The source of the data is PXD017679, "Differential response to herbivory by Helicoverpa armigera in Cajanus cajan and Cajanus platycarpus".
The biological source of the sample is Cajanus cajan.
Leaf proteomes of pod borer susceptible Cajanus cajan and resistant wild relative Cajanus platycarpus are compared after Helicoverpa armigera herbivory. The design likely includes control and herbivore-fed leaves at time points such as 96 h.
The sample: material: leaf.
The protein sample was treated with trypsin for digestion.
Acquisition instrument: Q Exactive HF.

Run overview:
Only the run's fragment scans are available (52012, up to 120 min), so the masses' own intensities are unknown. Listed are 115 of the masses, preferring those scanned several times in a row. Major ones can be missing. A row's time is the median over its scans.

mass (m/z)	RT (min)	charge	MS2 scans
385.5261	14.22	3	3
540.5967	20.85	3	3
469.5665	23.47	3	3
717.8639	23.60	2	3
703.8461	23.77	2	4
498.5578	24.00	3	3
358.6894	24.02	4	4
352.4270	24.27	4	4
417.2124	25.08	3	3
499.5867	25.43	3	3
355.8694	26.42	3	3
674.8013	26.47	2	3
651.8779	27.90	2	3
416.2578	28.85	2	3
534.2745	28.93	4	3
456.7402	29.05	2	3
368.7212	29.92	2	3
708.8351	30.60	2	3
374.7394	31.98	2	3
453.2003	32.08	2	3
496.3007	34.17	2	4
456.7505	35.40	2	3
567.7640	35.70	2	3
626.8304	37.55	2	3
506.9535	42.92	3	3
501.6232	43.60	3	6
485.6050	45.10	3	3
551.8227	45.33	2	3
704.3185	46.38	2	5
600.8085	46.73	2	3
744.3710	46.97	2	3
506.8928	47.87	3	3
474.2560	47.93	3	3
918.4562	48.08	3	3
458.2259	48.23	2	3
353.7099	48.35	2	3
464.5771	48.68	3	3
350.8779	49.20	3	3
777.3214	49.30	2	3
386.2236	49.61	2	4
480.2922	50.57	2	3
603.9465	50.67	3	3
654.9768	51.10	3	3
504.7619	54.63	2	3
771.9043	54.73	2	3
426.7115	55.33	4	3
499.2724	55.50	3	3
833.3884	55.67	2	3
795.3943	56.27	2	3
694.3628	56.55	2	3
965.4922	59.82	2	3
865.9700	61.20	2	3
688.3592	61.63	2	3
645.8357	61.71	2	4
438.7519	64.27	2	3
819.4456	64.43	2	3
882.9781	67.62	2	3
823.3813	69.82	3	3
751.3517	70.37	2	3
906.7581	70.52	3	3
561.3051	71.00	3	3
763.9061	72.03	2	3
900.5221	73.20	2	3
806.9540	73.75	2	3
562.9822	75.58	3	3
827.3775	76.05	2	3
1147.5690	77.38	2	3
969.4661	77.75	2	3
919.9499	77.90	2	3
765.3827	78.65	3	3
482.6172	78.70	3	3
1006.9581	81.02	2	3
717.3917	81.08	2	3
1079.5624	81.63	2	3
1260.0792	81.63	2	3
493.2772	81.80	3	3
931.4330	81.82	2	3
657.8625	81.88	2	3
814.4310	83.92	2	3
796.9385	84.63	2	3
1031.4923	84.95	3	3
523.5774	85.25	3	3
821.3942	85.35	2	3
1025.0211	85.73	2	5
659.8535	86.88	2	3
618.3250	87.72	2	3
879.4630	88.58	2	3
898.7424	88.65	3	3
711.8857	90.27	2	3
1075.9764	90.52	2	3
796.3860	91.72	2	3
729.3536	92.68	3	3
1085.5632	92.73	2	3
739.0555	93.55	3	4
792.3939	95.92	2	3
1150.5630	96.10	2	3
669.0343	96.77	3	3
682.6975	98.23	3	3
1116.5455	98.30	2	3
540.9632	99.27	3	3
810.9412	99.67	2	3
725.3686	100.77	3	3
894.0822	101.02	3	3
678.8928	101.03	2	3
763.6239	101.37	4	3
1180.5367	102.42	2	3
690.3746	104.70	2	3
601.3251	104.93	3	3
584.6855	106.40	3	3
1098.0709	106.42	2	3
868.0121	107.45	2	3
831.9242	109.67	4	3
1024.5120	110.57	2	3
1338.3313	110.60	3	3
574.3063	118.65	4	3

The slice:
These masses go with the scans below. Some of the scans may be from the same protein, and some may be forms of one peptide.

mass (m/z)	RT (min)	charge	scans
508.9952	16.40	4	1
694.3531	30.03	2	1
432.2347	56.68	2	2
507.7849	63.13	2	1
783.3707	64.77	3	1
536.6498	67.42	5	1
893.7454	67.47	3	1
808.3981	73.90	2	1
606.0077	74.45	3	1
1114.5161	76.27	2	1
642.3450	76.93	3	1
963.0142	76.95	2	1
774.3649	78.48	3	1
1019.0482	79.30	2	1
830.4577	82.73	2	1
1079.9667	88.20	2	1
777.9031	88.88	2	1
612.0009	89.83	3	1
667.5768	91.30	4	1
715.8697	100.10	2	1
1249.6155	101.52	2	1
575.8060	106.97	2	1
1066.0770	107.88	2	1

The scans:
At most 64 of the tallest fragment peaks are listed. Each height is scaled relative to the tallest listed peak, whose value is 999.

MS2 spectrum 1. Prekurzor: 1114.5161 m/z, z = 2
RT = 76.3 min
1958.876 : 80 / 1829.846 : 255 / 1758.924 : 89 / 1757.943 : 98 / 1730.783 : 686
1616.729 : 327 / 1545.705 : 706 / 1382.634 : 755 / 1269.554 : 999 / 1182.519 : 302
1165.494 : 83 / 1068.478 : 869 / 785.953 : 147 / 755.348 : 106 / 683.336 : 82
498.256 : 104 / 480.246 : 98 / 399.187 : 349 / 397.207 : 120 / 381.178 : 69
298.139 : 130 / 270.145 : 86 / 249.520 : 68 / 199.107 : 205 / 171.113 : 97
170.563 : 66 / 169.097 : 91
Interpreted peaks:
755.348  y(6)
1068.478  y(9) +PSE
1182.519  y(10) +N
1269.554  y(11) +S
1382.634  y(12) +L
1545.705  y(13) +Y
1616.729  y(14) +A
1730.783  y(15) +N
1829.846  y(16) +V
1958.876  y(17) +E
199.107  b(2) +TP
270.145  b(3) +A
399.187  b(4) +E
498.256  b(5) +V
683.336  b(7) +NA
1165.494  y(10)-NH3
381.178  b(4)-H2O
480.246  b(5)-H2O
171.113  a(2)
169.097  internal-PA
298.139  internal-PAE
397.207  internal-PAEV
Top hit: TPAEVNAYLSNPSEYTNAMR (confident)
Source protein: E1 ubiquitin-activating enzyme (KK1_038611, A0A151RBT6)

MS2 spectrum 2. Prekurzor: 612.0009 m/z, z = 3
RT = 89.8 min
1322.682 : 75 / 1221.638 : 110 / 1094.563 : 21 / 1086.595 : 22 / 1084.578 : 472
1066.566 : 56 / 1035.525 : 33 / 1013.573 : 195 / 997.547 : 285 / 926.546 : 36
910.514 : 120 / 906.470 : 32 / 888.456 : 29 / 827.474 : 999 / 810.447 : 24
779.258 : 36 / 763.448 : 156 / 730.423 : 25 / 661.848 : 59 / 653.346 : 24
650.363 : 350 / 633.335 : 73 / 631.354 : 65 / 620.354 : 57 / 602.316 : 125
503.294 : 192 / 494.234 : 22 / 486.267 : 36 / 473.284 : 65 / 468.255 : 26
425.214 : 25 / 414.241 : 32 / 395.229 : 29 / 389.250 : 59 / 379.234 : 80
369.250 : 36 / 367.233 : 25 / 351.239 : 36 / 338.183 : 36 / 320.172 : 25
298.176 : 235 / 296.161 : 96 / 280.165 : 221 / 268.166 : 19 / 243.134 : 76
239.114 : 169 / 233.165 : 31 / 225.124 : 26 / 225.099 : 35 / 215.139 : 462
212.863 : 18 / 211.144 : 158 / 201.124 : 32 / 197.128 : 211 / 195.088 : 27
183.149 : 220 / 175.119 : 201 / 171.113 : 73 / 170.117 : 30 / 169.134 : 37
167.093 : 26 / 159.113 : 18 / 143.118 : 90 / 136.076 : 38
Interpreted peaks:
175.119  y(1) +R
389.250  y(3) +TL
503.294  y(4) +N
650.363  y(5) +F
763.448  y(6) +L
910.514  y(7) +F
997.547  y(8) +S
1084.578  y(9) +S
1221.638  y(10) +H
1322.682  y(11) +T
661.848  y(11)++
243.134  b(2) +EI
486.267  y(4)-NH3
633.335  y(5)-NH3
1066.566  y(9)-H2O
602.316  y(10)-H2O++
225.124  b(2)-H2O
296.161  b(3)-H2O
395.229  b(4)-H2O
906.470  b(9)-H2O
215.139  a(2)
143.118  internal-AV-CO
171.113  internal-AV
201.124  internal-VT
225.099  internal-HS
239.114  internal-TH
320.172  internal-VTH-H2O
338.183  internal-VTH
425.214  internal-VTHS
Top hit: EIAVVTHSSFLFNTLR (confident)
Source protein: Uncharacterized protein C5H10.03 (KK1_037360, A0A151RF56)

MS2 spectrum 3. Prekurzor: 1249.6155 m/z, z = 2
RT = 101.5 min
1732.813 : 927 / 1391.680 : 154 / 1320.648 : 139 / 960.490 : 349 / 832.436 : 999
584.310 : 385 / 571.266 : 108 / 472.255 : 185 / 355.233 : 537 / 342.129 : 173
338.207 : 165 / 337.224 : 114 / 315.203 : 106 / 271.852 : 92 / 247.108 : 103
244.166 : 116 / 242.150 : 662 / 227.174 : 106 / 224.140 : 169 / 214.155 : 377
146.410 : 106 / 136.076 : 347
Interpreted peaks:
244.166  y(2) +PK
315.203  y(3) +A
832.436  y(7)
960.490  y(9) +GA
1320.648  y(13)
1391.680  y(14) +A
1732.813  y(17) +PED
242.150  b(2) +QL
355.233  b(3) +I
224.140  b(2)-H2O
337.224  b(3)-H2O
338.207  b(3)-NH3
214.155  a(2)
227.174  internal-LI
342.129  internal-PED
136.076  Y immonium
Top hit: QLIYTFPEDAATSTGAPFWSAPK (probable)
Source protein: E1 ubiquitin-activating enzyme (KK1_038611, A0A151RBT6)

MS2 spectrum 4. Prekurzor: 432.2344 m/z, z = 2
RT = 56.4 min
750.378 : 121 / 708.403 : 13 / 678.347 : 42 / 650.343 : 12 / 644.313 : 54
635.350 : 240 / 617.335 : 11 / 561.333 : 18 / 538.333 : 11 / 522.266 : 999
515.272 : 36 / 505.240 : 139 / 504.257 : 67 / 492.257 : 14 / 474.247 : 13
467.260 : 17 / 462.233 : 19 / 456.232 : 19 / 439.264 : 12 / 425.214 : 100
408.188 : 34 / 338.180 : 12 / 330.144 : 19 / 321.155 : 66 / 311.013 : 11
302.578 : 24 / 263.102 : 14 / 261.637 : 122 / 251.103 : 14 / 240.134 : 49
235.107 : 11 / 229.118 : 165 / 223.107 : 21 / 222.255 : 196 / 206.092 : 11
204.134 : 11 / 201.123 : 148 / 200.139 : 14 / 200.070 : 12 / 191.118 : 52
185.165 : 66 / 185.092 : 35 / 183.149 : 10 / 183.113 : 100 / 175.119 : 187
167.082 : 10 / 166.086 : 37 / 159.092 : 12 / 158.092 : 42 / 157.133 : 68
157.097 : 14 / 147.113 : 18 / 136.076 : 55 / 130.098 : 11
Interpreted peaks:
175.119  y(1) +R
338.180  y(2) +Y
425.214  y(3) +S
522.266  y(4) +P
261.637  y(4)++
635.350  y(5) +I
750.378  y(6) +D
229.118  b(2) +LD
158.092  y(1)-NH3
321.155  y(2)-NH3
408.188  y(3)-NH3
504.257  y(4)-H2O
505.240  y(4)-NH3
617.335  y(5)-H2O
201.123  a(2)
157.097  internal-PS-CO
167.082  internal-PS-H2O
185.092  internal-PS
223.107  internal-SY-CO
251.103  internal-SY
136.076  Y immonium
Top hit: LDIPSYR (confident)
Source protein: E1 ubiquitin-activating enzyme (KK1_038611, A0A151RBT6)

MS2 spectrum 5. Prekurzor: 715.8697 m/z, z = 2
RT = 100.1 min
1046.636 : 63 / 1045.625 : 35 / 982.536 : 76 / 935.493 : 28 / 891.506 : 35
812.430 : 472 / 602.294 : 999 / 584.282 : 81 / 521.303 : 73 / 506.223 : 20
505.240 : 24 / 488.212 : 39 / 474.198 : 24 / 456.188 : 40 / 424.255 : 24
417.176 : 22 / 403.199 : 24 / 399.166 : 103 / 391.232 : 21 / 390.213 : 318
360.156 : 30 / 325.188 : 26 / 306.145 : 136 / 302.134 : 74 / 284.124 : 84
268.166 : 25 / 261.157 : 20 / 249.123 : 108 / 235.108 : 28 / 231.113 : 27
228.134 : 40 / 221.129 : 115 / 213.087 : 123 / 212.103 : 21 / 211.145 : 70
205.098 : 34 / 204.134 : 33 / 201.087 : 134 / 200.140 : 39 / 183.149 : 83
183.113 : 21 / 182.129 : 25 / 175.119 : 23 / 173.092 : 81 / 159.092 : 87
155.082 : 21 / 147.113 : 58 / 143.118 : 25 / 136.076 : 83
Interpreted peaks:
147.113  y(1) +K
204.134  y(2) +G
390.213  y(3) +W
505.240  y(4) +D
602.294  y(5) +P
812.430  y(7) +PI
982.536  y(9) +GI
201.087  b(2) +AE
302.134  b(3) +T
506.223  b(5) +FG
584.282  y(5)-H2O
284.124  b(3)-H2O
488.212  b(5)-H2O
173.092  a(2)
183.149  internal-IP-CO
205.098  internal-FG
211.145  internal-IP
213.087  internal-PD
221.129  internal-TF-CO
231.113  internal-TF-H2O
249.123  internal-TF
268.166  internal-GIP
306.145  internal-TFG
399.166  internal-PDW
456.188  internal-PDWG
159.092  W immonium
Top hit: AETFGIPIPDWGK (confident)
Source protein: E1 ubiquitin-activating enzyme (KK1_038611, A0A151RBT6)

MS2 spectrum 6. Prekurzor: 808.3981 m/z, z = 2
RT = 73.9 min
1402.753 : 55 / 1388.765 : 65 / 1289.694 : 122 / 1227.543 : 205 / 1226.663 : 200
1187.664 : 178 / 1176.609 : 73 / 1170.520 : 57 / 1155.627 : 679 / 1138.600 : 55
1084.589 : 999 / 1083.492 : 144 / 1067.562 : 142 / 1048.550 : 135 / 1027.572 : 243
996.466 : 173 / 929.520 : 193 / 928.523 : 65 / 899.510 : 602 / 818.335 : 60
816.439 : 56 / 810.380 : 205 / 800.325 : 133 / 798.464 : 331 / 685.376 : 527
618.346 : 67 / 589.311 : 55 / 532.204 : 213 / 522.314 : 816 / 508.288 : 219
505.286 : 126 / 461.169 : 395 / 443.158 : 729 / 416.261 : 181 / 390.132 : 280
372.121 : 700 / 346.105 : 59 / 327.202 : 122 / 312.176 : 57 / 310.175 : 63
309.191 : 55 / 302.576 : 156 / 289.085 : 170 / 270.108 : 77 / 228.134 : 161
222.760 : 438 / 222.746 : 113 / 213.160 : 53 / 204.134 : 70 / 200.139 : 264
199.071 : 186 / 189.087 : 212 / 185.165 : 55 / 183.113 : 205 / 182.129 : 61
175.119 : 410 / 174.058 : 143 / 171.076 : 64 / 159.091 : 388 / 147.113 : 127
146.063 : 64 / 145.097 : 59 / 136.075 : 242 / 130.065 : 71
Interpreted peaks:
175.119  y(1) +R
312.176  y(2) +H
522.314  y(4) +PL
685.376  y(5) +Y
798.464  y(6) +L
899.510  y(7) +T
1027.572  y(8) +Q
1084.589  y(9) +G
1155.627  y(10) +A
1226.663  y(11) +A
174.058  b(1) +[+42.0106]-M
289.085  b(2) +D
390.132  b(3) +T
461.169  b(4) +A
532.204  b(5) +A
818.335  b(8) +GQT
505.286  y(4)-NH3
1067.562  y(9)-NH3
1138.600  y(10)-NH3
372.121  b(3)-H2O
443.158  b(4)-H2O
800.325  b(8)-H2O
146.063  a(1)
136.075  Y immonium
Top hit: [+42.0106]-MDTAAGQTLYPLHR (confident)
Source protein: Uncharacterized protein C5H10.03 (KK1_037360, A0A151RF56)

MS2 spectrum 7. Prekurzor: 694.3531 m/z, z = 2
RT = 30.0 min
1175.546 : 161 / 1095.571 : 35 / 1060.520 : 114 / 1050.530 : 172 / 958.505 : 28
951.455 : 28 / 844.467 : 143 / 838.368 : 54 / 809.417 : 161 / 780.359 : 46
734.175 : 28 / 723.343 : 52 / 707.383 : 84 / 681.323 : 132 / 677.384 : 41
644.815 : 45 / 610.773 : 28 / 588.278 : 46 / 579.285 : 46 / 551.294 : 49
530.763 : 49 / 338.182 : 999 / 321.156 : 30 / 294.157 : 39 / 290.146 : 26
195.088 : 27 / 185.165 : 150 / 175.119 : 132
Interpreted peaks:
175.119  y(1) +R
338.182  y(2) +Y
681.323  y(5) +VED
809.417  y(6) +K
1060.520  y(9) +GGH
530.763  y(9)++
1175.546  y(10) +D
588.278  y(10)++
644.815  y(11)++ +L
579.285  b(6)
290.146  b(6)++
707.383  b(7) +K
1050.530  b(10) +VED
321.156  y(2)-NH3
185.165  a(2)
551.294  a(6)
195.088  internal-GH
Top hit: VLDGGHKVEDYR (confident)
Source protein: E1 ubiquitin-activating enzyme (KK1_038611, A0A151RBT6)

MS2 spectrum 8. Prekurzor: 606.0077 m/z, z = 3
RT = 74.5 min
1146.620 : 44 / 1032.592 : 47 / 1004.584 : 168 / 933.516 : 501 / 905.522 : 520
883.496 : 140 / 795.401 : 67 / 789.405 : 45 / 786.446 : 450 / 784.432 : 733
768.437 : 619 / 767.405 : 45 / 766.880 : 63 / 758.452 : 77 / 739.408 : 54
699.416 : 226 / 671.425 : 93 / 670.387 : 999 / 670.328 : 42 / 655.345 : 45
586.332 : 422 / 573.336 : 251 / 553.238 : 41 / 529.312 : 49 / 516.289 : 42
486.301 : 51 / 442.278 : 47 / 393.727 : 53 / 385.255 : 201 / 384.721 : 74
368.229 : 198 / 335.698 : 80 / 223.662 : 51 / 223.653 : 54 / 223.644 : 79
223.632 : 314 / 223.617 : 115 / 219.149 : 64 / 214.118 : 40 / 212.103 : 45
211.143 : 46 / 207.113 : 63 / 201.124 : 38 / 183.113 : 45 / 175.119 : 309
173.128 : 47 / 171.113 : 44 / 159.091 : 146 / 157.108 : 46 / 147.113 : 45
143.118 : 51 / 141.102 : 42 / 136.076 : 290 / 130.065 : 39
Interpreted peaks:
175.119  y(1) +R
385.255  y(3) +PI
486.301  y(4) +T
573.336  y(5) +S
670.387  y(6) +P
335.698  y(6)++
784.432  y(7) +N
883.496  y(8) +V
442.278  b(4)
529.312  b(5) +S
586.332  b(6) +G
699.416  b(7) +I
786.446  b(8) +S
393.727  b(8)++
933.516  b(9) +F
1032.592  b(10) +V
1146.620  b(11) +N
157.108  y(1)-H2O
368.229  y(3)-NH3
767.405  y(7)-NH3
768.437  b(8)-H2O
384.721  b(8)-H2O++
671.425  a(7)
758.452  a(8)
905.522  a(9)
1004.584  a(10)
143.118  internal-GI-CO
171.113  internal-GI
173.128  internal-LS-CO
183.113  internal-LS-H2O
201.124  internal-LS
211.143  internal-PI
212.103  internal-NP
214.118  internal-VN
Top hit: RATLSGISFVNPSTPIR (confident)
Source protein: Monocopper oxidase-like protein SKU5 (KK1_001610, A0A151SKS9)

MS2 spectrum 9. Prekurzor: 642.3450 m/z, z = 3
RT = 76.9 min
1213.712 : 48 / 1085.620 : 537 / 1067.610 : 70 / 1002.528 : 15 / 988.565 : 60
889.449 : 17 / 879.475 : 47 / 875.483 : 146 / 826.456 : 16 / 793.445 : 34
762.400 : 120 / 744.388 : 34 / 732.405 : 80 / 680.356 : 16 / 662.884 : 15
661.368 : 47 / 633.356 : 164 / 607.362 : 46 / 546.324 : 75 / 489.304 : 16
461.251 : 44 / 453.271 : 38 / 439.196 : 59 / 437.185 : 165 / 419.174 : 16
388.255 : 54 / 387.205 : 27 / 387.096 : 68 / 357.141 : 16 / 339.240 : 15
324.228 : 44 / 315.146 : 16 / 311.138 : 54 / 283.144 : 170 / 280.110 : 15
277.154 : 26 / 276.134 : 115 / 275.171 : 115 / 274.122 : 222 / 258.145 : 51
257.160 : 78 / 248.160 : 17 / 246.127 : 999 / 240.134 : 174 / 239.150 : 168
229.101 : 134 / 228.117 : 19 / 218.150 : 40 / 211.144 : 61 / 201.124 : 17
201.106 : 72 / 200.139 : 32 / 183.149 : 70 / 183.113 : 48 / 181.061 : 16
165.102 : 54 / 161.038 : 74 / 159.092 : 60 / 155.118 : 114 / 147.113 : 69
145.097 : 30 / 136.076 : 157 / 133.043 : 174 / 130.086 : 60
Interpreted peaks:
147.113  y(1) +K
218.150  y(2) +A
275.171  y(3) +G
388.255  y(4) +L
489.304  y(5) +T
546.324  y(6) +G
633.356  y(7) +S
762.400  y(8) +E
875.483  y(9) +L
988.565  y(10) +L
1085.620  y(11) +P
1213.712  y(12) +K
607.362  y(12)++
826.456  y(15)++ +YFQ
274.122  b(2) +C[+57.0215]L
437.185  b(3) +Y
130.086  y(1)-NH3
200.139  y(2)-H2O
201.124  y(2)-NH3
257.160  y(3)-H2O
258.145  y(3)-NH3
744.388  y(8)-H2O
1067.610  y(11)-H2O
662.884  y(13)-NH3++
419.174  b(3)-H2O
133.043  a(1)
246.127  a(2)
183.149  internal-PL-CO
211.144  internal-PL
276.134  internal-FQ
277.154  internal-LY
283.144  internal-YF-CO
311.138  internal-YF
324.228  internal-PLL
339.240  internal-KPL
439.196  internal-YFQ
453.271  internal-PLLE
136.076  Y immonium
Top hit: C[+57.0215]LYFQKPLLESGTLGAK (confident)
Source protein: E1 ubiquitin-activating enzyme (KK1_038611, A0A151RBT6)

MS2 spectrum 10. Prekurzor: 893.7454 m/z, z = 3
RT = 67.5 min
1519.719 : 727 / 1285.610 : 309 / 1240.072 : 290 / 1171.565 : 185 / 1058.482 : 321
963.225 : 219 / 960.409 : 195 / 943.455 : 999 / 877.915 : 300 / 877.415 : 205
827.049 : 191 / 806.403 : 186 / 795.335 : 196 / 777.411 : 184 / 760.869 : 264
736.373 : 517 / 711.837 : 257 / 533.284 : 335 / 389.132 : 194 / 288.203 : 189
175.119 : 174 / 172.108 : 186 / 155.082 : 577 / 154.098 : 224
Interpreted peaks:
175.119  y(1) +R
533.284  y(4) +TWA
806.403  y(6) +C[+57.0215]L
943.455  y(7) +H
1058.482  y(8) +D
1171.565  y(9) +I
1285.610  y(10) +N
711.837  y(11)++ +H
1519.719  y(12) +P
877.415  y(14)++ +SF
1240.072  y(20)++
827.049  y(20)+++
172.108  a(2)
389.132  internal-PMC[+57.0215]
877.915  y(14)++ isotope
Top hit: QAPMC[+57.0215]TVHSFPHNIDHC[+57.0215]LTWAR selected as M+1 (confident)
Source protein: E1 ubiquitin-activating enzyme (KK1_038611, A0A151RBT6)

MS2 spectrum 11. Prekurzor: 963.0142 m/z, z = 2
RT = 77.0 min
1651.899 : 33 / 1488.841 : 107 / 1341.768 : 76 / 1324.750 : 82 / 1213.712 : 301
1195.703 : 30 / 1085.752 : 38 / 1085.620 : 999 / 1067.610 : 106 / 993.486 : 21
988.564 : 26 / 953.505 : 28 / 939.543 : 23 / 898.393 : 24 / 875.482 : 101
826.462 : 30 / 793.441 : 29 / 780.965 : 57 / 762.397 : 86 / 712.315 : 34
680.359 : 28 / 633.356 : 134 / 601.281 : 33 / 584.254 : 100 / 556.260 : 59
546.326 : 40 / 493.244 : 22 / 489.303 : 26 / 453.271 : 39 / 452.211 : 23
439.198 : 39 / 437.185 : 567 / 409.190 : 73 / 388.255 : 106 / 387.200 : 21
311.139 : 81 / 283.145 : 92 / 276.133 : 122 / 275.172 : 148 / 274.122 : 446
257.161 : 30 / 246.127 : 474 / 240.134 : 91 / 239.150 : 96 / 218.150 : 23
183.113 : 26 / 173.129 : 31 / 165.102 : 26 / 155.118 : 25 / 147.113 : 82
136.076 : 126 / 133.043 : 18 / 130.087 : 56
The same neutral mass as scan 9, at another charge and at about the same time. The peaks in common include scan 9's y(6), y(7), y(8), y(9), y(10), y(11), y(12) and y(15)++.
Interpreted peaks:
147.113  y(1) +K
218.150  y(2) +A
275.172  y(3) +G
388.255  y(4) +L
489.303  y(5) +T
546.326  y(6) +G
633.356  y(7) +S
762.397  y(8) +E
875.482  y(9) +L
988.564  y(10) +L
1085.620  y(11) +P
1213.712  y(12) +K
1341.768  y(13) +Q
1488.841  y(14) +F
1651.899  y(15) +Y
826.462  y(15)++
274.122  b(2) +C[+57.0215]L
437.185  b(3) +Y
584.254  b(4) +F
712.315  b(5) +Q
130.087  y(1)-NH3
257.161  y(3)-H2O
1067.610  y(11)-H2O
1195.703  y(12)-H2O
1324.750  y(13)-NH3
133.043  a(1)
246.127  a(2)
409.190  a(3)
556.260  a(4)
276.133  internal-FQ
283.145  internal-YF-CO
311.139  internal-YF
439.198  internal-YFQ
453.271  internal-PLLE
136.076  Y immonium
Top hit: C[+57.0215]LYFQKPLLESGTLGAK (confident)
Source protein: E1 ubiquitin-activating enzyme (KK1_038611, A0A151RBT6)

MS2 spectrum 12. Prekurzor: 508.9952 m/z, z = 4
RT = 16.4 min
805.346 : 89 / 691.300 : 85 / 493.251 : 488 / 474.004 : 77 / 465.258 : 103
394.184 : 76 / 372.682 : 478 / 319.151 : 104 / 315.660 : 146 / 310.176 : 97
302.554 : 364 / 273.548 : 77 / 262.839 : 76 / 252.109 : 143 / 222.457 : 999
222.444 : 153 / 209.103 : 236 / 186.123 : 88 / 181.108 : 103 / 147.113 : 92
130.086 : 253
Interpreted peaks:
147.113  y(1) +K
310.176  y(2) +Y
691.300  y(5) +HDE
805.346  y(6) +N
209.103  b(2) +HA
394.184  b(4) +QG
493.251  b(5) +V
315.660  b(6)++ +H
372.682  b(7)++ +N
130.086  y(1)-NH3
319.151  b(3)-H2O
181.108  a(2)
465.258  a(5)
252.109  internal-HN
Top hit: HAQGVHNVAGEKNHDEYK (confident)
Source protein: Uncharacterized protein C5H10.03 (KK1_037360, A0A151RF56)

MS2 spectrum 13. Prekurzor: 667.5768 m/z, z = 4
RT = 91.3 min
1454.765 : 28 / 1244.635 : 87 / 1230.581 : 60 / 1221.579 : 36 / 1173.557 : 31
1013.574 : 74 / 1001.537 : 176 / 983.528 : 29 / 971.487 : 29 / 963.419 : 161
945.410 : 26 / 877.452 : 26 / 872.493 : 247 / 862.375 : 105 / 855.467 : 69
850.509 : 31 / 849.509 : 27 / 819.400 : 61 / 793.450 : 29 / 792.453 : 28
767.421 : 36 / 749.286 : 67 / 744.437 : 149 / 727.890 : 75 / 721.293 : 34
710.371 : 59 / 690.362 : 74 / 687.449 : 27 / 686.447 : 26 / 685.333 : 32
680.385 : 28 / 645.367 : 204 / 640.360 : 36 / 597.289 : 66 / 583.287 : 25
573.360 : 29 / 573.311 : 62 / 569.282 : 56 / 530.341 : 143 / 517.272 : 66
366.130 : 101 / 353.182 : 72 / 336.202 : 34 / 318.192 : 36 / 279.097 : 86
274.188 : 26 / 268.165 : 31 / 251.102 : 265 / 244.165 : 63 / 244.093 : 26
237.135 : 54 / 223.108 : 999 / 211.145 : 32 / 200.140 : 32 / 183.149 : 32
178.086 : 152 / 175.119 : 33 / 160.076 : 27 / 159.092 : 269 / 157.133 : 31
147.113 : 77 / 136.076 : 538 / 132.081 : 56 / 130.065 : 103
Interpreted peaks:
147.113  y(1) +K
530.341  y(4) +NLR
645.367  y(5) +D
744.437  y(6) +V
872.493  y(7) +Q
1001.537  y(8) +E
1244.635  y(10) +GW
1454.765  y(12) +PL
727.890  y(12)++
251.102  b(2) +SY
366.130  b(3) +D
200.140  y(3)-NH3++
855.467  y(7)-NH3
983.528  y(8)-H2O
223.108  a(2)
183.149  internal-PL-CO
211.145  internal-PL
268.165  internal-PLG
279.097  internal-YD
583.287  internal-PLGWE
136.076  Y immonium
159.092  W immonium
Top hit: SYDYFDAHLTPLGWEQVDNLRK (probable)
Source protein: Uncharacterized protein C5H10.03 (KK1_037360, A0A151RF56)

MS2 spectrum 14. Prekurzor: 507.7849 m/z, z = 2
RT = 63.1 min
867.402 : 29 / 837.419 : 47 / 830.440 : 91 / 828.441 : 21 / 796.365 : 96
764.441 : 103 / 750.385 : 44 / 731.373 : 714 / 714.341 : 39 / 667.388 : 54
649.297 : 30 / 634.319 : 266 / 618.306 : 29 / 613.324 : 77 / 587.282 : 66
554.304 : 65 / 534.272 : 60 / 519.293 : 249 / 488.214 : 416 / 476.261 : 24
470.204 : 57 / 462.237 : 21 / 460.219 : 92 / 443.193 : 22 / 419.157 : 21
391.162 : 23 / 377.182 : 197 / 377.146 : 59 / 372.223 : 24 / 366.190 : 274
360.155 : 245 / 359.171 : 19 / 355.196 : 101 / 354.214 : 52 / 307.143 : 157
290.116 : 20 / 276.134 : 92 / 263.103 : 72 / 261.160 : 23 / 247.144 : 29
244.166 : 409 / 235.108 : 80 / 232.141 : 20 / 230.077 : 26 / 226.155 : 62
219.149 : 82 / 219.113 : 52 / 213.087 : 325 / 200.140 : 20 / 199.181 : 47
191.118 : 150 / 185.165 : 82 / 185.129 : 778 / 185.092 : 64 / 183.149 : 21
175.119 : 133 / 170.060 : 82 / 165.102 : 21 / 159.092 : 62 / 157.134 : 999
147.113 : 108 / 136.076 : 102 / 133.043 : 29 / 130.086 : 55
Interpreted peaks:
147.113  y(1) +K
244.166  y(2) +P
372.223  y(3) +Q
519.293  y(4) +F
634.319  y(5) +D
731.373  y(6) +P
366.190  y(6)++
830.440  y(7) +V
185.129  b(2) +AI
130.086  y(1)-NH3
226.155  y(2)-H2O
354.214  y(3)-H2O
355.196  y(3)-NH3
714.341  y(6)-NH3
157.134  a(2)
185.092  internal-PD-CO
213.087  internal-PD
235.108  internal-DF-CO
263.103  internal-DF
276.134  internal-FQ
360.155  internal-PDF
391.162  internal-DFQ
488.214  internal-PDFQ
Top hit: AIVPDFQPK (confident)
Source protein: E1 ubiquitin-activating enzyme (KK1_038611, A0A151RBT6)

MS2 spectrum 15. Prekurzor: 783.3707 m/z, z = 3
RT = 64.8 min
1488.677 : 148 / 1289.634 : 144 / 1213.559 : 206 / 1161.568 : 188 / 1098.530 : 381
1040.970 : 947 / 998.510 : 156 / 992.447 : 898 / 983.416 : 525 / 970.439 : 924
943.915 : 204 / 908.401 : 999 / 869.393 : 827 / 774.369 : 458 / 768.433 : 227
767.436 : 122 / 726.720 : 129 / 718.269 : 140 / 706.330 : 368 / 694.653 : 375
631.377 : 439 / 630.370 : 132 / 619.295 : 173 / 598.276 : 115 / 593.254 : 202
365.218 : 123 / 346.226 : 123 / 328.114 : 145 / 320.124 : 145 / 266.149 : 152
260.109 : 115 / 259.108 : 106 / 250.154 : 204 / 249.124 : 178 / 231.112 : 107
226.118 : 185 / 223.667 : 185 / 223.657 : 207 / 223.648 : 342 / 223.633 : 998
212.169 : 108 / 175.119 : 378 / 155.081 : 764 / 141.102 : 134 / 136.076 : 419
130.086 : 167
Interpreted peaks:
175.119  y(1) +R
619.295  y(5)
706.330  y(6) +S
869.393  y(7) +Y
970.439  y(8) +T
1098.530  y(9) +K
1213.559  y(10) +D
1488.677  y(12) +QF
908.401  y(15)++ +PDD
943.915  y(16)++ +A
992.447  y(17)++ +P
1040.970  y(18)++ +P
155.081  b(2) +GP
365.218  b(4) +LP
598.276  y(10)-H2O++
250.154  b(3)-H2O
266.149  internal-PPA
328.114  internal-PDD
593.254  internal-PPAPDD
718.269  internal-PDDQFD
136.076  Y immonium
Top hit: GPLPPAPDDQFDKTYSMNQAR (confident)
Source protein: Monocopper oxidase-like protein SKU5 (KK1_001610, A0A151SKS9)

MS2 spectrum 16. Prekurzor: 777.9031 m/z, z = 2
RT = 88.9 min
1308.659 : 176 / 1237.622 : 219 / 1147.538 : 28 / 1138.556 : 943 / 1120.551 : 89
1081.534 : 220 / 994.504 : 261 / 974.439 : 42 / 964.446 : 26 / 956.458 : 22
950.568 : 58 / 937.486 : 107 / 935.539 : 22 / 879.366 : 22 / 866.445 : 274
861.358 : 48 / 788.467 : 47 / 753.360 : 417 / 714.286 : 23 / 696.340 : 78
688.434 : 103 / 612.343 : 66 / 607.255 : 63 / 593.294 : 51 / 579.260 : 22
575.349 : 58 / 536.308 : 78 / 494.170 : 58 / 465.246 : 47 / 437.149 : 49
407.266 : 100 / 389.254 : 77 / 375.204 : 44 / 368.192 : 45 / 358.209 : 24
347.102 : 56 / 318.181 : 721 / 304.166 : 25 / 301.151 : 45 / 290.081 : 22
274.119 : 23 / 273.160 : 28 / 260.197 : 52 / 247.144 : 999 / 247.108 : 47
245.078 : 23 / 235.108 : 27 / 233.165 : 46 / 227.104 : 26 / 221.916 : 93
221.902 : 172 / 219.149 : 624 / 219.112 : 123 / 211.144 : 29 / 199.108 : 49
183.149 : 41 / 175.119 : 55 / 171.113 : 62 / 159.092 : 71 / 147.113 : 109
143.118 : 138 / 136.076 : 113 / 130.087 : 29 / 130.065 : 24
Interpreted peaks:
147.113  y(1) +K
260.197  y(2) +L
407.266  y(3) +F
536.308  y(4) +E
696.340  y(5) +C[+57.0215]
753.360  y(6) +G
866.445  y(7) +L
937.486  y(8) +A
994.504  y(9) +G
1081.534  y(10) +S
1138.556  y(11) +G
1237.622  y(12) +V
1308.659  y(13) +A
247.144  b(2) +VF
318.181  b(3) +A
130.087  y(1)-NH3
389.254  y(3)-H2O
1120.551  y(11)-H2O
219.149  a(2)
143.118  internal-AV-CO
171.113  internal-AV
219.112  internal-FA
290.081  internal-C[+57.0215]E
301.151  internal-VGSG
347.102  internal-GC[+57.0215]E
375.204  internal-FAVG
437.149  internal-C[+57.0215]EF
494.170  internal-GC[+57.0215]EF
Top hit: VFAVGSGALGC[+57.0215]EFLK (confident)
Source protein: E1 ubiquitin-activating enzyme (KK1_038611, A0A151RBT6)

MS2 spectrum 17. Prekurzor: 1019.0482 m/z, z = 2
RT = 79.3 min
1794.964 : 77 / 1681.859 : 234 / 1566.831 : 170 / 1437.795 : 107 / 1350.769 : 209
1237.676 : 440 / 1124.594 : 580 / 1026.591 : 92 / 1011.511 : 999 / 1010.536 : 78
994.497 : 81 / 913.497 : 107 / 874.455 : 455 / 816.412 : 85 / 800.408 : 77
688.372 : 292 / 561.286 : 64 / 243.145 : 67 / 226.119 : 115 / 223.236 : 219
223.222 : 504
Interpreted peaks:
688.372  y(6)
874.455  y(7) +W
1011.511  y(8) +H
1124.594  y(9) +I
1237.676  y(10) +L
1350.769  y(11) +L
1437.795  y(12) +S
1566.831  y(13) +E
1681.859  y(14) +D
1794.964  y(15) +L
243.145  b(2) +NK
800.408  b(7)
913.497  b(8) +L
1026.591  b(9) +I
994.497  y(8)-NH3
226.119  b(2)-NH3
1010.536  precursor-NH3++
Top hit: NKLDESLLIHWSGIQQR (confident)
Source protein: Monocopper oxidase-like protein SKU5 (KK1_001610, A0A151SKS9)

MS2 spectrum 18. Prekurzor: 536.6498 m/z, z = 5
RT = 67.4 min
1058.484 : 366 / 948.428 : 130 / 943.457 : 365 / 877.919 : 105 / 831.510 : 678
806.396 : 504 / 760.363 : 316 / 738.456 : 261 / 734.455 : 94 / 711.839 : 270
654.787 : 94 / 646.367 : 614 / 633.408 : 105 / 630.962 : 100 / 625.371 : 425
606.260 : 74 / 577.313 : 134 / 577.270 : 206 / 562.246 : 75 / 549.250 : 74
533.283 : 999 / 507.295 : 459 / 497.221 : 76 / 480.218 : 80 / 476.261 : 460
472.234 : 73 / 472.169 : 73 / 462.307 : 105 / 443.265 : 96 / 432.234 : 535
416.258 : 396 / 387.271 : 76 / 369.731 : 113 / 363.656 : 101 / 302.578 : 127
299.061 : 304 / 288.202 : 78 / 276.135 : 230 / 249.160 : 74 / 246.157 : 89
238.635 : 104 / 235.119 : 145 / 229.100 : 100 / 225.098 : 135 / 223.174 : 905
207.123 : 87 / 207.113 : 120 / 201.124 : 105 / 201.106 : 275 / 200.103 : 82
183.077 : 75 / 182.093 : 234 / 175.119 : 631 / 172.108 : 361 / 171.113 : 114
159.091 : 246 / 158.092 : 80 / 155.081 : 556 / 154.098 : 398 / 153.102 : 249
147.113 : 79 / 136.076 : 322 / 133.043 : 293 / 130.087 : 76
Interpreted peaks:
175.119  y(1) +R
246.157  y(2) +A
432.234  y(3) +W
533.283  y(4) +T
646.367  y(5) +L
806.396  y(6) +C[+57.0215]
943.457  y(7) +H
472.234  y(7)++
1058.484  y(8) +D
711.839  y(11)++ +HNI
760.363  y(12)++ +P
630.962  y(15)+++ +HSF
200.103  b(2) +QA
158.092  y(1)-NH3
182.093  b(2)-H2O
183.077  b(2)-NH3
172.108  a(2)
480.218  internal-HNID
577.270  internal-PHNID
133.043  C(cam) immonium
159.091  W immonium
Top hit: QAPMC[+57.0215]TVHSFPHNIDHC[+57.0215]LTWAR selected as M+1 (confident)
Source protein: E1 ubiquitin-activating enzyme (KK1_038611, A0A151RBT6)

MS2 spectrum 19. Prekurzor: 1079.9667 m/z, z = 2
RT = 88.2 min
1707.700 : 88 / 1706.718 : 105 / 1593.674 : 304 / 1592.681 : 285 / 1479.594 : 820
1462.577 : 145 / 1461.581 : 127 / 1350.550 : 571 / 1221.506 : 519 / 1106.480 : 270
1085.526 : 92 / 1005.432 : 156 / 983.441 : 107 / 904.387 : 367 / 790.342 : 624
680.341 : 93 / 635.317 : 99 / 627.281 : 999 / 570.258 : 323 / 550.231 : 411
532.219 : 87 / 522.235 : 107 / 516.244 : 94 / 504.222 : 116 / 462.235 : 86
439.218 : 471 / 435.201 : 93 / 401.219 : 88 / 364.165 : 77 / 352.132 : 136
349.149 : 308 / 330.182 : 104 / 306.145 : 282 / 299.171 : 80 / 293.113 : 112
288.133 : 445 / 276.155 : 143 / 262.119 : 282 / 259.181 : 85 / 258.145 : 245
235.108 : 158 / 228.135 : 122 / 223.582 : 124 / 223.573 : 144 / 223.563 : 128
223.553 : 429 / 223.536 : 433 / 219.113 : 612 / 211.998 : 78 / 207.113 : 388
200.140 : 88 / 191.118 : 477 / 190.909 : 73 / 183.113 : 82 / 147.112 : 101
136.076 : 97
Interpreted peaks:
147.112  y(1) +K
276.155  y(2) +E
439.218  y(3) +Y
570.258  y(4) +M
627.281  y(5) +G
790.342  y(6) +Y
904.387  y(7) +N
1005.432  y(8) +T
1106.480  y(9) +T
1221.506  y(10) +D
1350.550  y(11) +E
1479.594  y(12) +E
1592.681  y(13) +L
1706.718  y(14) +N
219.113  b(2) +AF
306.145  b(3) +S
680.341  b(6) +FNL
258.145  y(2)-H2O
1461.581  y(12)-H2O
1462.577  y(12)-NH3
288.133  b(3)-H2O
435.201  b(4)-H2O
550.231  b(5)-NH3
191.118  a(2)
200.140  internal-NL-CO
207.113  internal-FS-CO
228.135  internal-NL
235.108  internal-FS
262.119  internal-FN
293.113  internal-YE
349.149  internal-SFN
352.132  internal-YGM
462.235  internal-SFNL
136.076  Y immonium
1593.674  y(13) isotope
Top hit: AFSFNLEEDTTNYGMYEK (confident)
Source protein: E1 ubiquitin-activating enzyme (KK1_038611, A0A151RBT6)

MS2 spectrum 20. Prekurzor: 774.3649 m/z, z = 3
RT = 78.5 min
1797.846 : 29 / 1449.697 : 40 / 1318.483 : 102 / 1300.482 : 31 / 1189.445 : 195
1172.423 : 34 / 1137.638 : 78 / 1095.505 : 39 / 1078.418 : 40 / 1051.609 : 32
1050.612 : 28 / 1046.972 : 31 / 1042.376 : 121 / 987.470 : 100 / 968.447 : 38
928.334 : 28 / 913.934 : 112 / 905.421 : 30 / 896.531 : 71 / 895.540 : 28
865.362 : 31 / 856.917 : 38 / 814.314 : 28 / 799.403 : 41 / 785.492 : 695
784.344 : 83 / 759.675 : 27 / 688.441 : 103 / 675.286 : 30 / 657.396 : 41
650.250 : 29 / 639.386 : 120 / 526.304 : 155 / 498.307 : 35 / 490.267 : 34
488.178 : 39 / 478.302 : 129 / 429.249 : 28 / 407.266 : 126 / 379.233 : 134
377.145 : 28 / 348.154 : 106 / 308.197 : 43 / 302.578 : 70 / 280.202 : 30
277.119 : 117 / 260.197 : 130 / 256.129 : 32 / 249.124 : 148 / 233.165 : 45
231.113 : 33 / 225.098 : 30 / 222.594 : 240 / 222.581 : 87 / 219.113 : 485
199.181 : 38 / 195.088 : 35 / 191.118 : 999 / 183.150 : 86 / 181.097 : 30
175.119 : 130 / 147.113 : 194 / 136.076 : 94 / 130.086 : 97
Interpreted peaks:
147.113  y(1) +K
260.197  y(2) +I
407.266  y(3) +F
478.302  y(4) +A
688.441  y(6) +PI
785.492  y(7) +P
1050.612  y(9) +HQ
1137.638  y(10) +S
799.403  y(13)++ +YC[+57.0215]H
856.917  y(14)++ +D
913.934  y(15)++ +N
987.470  y(16)++ +F
219.113  b(2) +AF
348.154  b(3) +E
130.086  y(1)-NH3
896.531  y(8)-NH3
905.421  y(15)-NH3++
191.118  a(2)
225.098  internal-HS
249.124  internal-FE-CO
277.119  internal-FE
308.197  internal-PPI
377.145  internal-FND
379.233  internal-PPIA
429.249  internal-PIAF
526.304  internal-PPIAF
639.386  internal-PPIAFI
136.076  Y immonium
1051.609  y(9) isotope
Top hit: AFEFNDYC[+57.0215]HSHQPPIAFIK (confident)
Source protein: E1 ubiquitin-activating enzyme (KK1_038611, A0A151RBT6)

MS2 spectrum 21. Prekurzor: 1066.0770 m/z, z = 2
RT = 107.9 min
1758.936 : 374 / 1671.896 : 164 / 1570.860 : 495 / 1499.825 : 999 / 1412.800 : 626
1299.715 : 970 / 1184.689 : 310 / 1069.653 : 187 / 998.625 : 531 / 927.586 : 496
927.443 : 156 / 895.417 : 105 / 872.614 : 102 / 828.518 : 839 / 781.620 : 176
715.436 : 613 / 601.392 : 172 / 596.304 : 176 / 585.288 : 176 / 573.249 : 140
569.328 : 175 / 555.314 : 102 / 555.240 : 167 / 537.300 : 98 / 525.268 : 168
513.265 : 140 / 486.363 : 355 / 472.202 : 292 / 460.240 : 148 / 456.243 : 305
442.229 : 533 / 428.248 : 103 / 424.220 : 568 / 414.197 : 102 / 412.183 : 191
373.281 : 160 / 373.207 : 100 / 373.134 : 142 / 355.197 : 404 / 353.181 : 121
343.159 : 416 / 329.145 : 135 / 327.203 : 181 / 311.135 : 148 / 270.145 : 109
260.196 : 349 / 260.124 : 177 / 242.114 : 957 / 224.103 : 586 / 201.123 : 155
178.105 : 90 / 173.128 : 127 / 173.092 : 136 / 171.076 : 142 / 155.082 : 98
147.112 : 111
Interpreted peaks:
147.112  y(1) +K
260.196  y(2) +L
373.281  y(3) +I
486.363  y(4) +L
601.392  y(5) +D
715.436  y(6) +N
828.518  y(7) +I
927.586  y(8) +V
998.625  y(9) +A
1069.653  y(10) +A
1184.689  y(11) +D
1299.715  y(12) +D
1412.800  y(13) +I
1499.825  y(14) +S
1570.860  y(15) +A
1671.896  y(16) +T
1758.936  y(17) +S
173.092  b(2) +AT
260.124  b(3) +S
373.207  b(4) +L
460.240  b(5) +S
155.082  b(2)-H2O
242.114  b(3)-H2O
355.197  b(4)-H2O
442.229  b(5)-H2O
173.128  internal-SL-CO
201.123  internal-SL
327.203  internal-VIN
343.159  internal-IND
373.134  internal-DDAA
456.243  internal-INDL
Top hit: ATSLSTASIDDAAVINDLILK (confident)
Source protein: E1 ubiquitin-activating enzyme (KK1_038611, A0A151RBT6)

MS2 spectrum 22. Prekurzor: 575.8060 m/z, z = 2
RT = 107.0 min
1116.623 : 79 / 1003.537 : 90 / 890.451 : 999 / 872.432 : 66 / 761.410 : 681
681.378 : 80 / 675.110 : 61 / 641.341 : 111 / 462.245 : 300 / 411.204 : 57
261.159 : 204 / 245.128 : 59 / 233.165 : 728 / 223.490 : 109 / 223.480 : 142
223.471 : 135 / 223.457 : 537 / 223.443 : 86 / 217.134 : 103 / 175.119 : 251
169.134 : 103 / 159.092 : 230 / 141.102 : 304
Interpreted peaks:
175.119  y(1) +R
462.245  y(3) +WT
761.410  y(5) +WL
890.451  y(6) +E
1003.537  y(7) +L
261.159  b(2) +FL
233.165  a(2)
159.092  W immonium
Top hit: FLEWLWTR (confident)
Source protein: Uncharacterized protein C5H10.03 (KK1_037360, A0A151RF56)

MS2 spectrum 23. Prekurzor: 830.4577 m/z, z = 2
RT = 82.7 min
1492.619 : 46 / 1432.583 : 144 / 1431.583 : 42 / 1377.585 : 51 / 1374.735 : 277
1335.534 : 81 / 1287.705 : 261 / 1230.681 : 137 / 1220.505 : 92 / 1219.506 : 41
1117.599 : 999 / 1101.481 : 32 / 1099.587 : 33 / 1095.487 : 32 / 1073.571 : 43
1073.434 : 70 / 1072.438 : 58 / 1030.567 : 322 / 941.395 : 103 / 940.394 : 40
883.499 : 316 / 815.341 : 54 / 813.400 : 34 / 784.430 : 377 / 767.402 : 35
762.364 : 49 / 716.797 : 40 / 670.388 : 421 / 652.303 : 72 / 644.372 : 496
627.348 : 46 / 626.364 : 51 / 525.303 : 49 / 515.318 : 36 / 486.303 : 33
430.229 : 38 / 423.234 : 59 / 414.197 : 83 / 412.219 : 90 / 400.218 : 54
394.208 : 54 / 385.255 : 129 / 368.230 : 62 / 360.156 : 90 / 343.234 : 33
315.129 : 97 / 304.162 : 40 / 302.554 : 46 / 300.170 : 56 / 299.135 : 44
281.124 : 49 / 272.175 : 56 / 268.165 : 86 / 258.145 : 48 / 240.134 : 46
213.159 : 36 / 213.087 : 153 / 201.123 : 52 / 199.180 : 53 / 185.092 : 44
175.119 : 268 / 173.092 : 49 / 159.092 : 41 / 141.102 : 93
Compared with scan 8, the neutral mass is about 156.10 Da lighter. The peaks in common include scan 8's y(1), y(3), y(4), y(6), y(7) and y(8). Shifted by that mass: that scan's b(6) to 430.229 (b(5) here).
Interpreted peaks:
175.119  y(1) +R
385.255  y(3) +PI
486.303  y(4) +T
670.388  y(6) +PS
784.430  y(7) +N
883.499  y(8) +V
1030.567  y(9) +F
1117.599  y(10) +S
1230.681  y(11) +I
1287.705  y(12) +G
1374.735  y(13) +S
173.092  b(2) +AT
430.229  b(5) +LSG
368.230  y(3)-NH3
767.402  y(7)-NH3
1099.587  y(10)-H2O
268.165  b(3)-H2O
412.219  b(5)-H2O
525.303  b(6)-H2O
185.092  internal-PS
201.123  internal-LS
240.134  internal-LSG-H2O
258.145  internal-LSG
281.124  internal-NPS-H2O
299.135  internal-NPS
Top hit: ATLSGISFVNPSTPIR (confident)
Source protein: Monocopper oxidase-like protein SKU5 (KK1_001610, A0A151SKS9)
Probably co-isolated: IWFGIATAHDFESHDDITEER, 3+, precursor 830.38. Ions: b(2) 300.170, y(2) 304.162, y(6) 762.364, y(9) 1101.481, y(11) 1377.585, y(12) 1492.619

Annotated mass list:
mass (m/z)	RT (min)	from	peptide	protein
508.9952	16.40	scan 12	HAQGVHNVAGEKNHDEYK	Uncharacterized protein C5H10.03 (A0A151RF56)
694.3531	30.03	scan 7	VLDGGHKVEDYR	E1 ubiquitin-activating enzyme (A0A151RBT6)
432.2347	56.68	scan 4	LDIPSYR	E1 ubiquitin-activating enzyme (A0A151RBT6)
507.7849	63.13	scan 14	AIVPDFQPK	E1 ubiquitin-activating enzyme (A0A151RBT6)
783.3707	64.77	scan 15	GPLPPAPDDQFDKTYSMNQAR	Monocopper oxidase-like protein SKU5 (A0A151SKS9)
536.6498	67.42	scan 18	QAPMC[+57.0215]TVHSFPHNIDHC[+57.0215]LTWAR selected as M+1	E1 ubiquitin-activating enzyme (A0A151RBT6)
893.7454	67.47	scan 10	QAPMC[+57.0215]TVHSFPHNIDHC[+57.0215]LTWAR selected as M+1	E1 ubiquitin-activating enzyme (A0A151RBT6)
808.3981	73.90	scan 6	[+42.0106]-MDTAAGQTLYPLHR	Uncharacterized protein C5H10.03 (A0A151RF56)
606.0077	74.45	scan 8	RATLSGISFVNPSTPIR	Monocopper oxidase-like protein SKU5 (A0A151SKS9)
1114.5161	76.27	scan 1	TPAEVNAYLSNPSEYTNAMR	E1 ubiquitin-activating enzyme (A0A151RBT6)
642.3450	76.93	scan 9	C[+57.0215]LYFQKPLLESGTLGAK	E1 ubiquitin-activating enzyme (A0A151RBT6)
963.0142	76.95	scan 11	C[+57.0215]LYFQKPLLESGTLGAK	E1 ubiquitin-activating enzyme (A0A151RBT6)
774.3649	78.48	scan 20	AFEFNDYC[+57.0215]HSHQPPIAFIK	E1 ubiquitin-activating enzyme (A0A151RBT6)
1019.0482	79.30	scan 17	NKLDESLLIHWSGIQQR	Monocopper oxidase-like protein SKU5 (A0A151SKS9)
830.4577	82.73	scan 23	ATLSGISFVNPSTPIR	Monocopper oxidase-like protein SKU5 (A0A151SKS9)
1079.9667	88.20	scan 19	AFSFNLEEDTTNYGMYEK	E1 ubiquitin-activating enzyme (A0A151RBT6)
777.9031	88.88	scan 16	VFAVGSGALGC[+57.0215]EFLK	E1 ubiquitin-activating enzyme (A0A151RBT6)
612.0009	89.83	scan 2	EIAVVTHSSFLFNTLR	Uncharacterized protein C5H10.03 (A0A151RF56)
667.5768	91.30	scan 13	SYDYFDAHLTPLGWEQVDNLRK	Uncharacterized protein C5H10.03 (A0A151RF56)
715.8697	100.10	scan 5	AETFGIPIPDWGK	E1 ubiquitin-activating enzyme (A0A151RBT6)
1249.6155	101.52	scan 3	QLIYTFPEDAATSTGAPFWSAPK	E1 ubiquitin-activating enzyme (A0A151RBT6)
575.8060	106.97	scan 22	FLEWLWTR	Uncharacterized protein C5H10.03 (A0A151RF56)
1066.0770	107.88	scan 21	ATSLSTASIDDAAVINDLILK	E1 ubiquitin-activating enzyme (A0A151RBT6)

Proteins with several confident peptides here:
- Scans 1, 3, 4, 5, 7, 9, 10, 11, 14, 16, 18, 19, 20 and 21: 12 peptides of E1 ubiquitin-activating enzyme (KK1_038611, A0A151RBT6). These scans cover residues 200-218, 302-319, 459-473, 576-592, 616-637, 647-666, 713-735, 762-774, 786-794, 805-825, 907-918 and 1011-1017 of its 1044 residues.
- Scans 2, 6, 12, 13 and 22: 5 peptides of Uncharacterized protein C5H10.03 (KK1_037360, A0A151RF56). These scans cover residues 1-14, 23-62, 189-196 and 200-215 of its 274 residues.
- Scans 8, 15, 17 and 23: 4 peptides of Monocopper oxidase-like protein SKU5 (KK1_001610, A0A151SKS9). These scans cover residues 74-90, 320-340 and 385-401 of its 591 residues.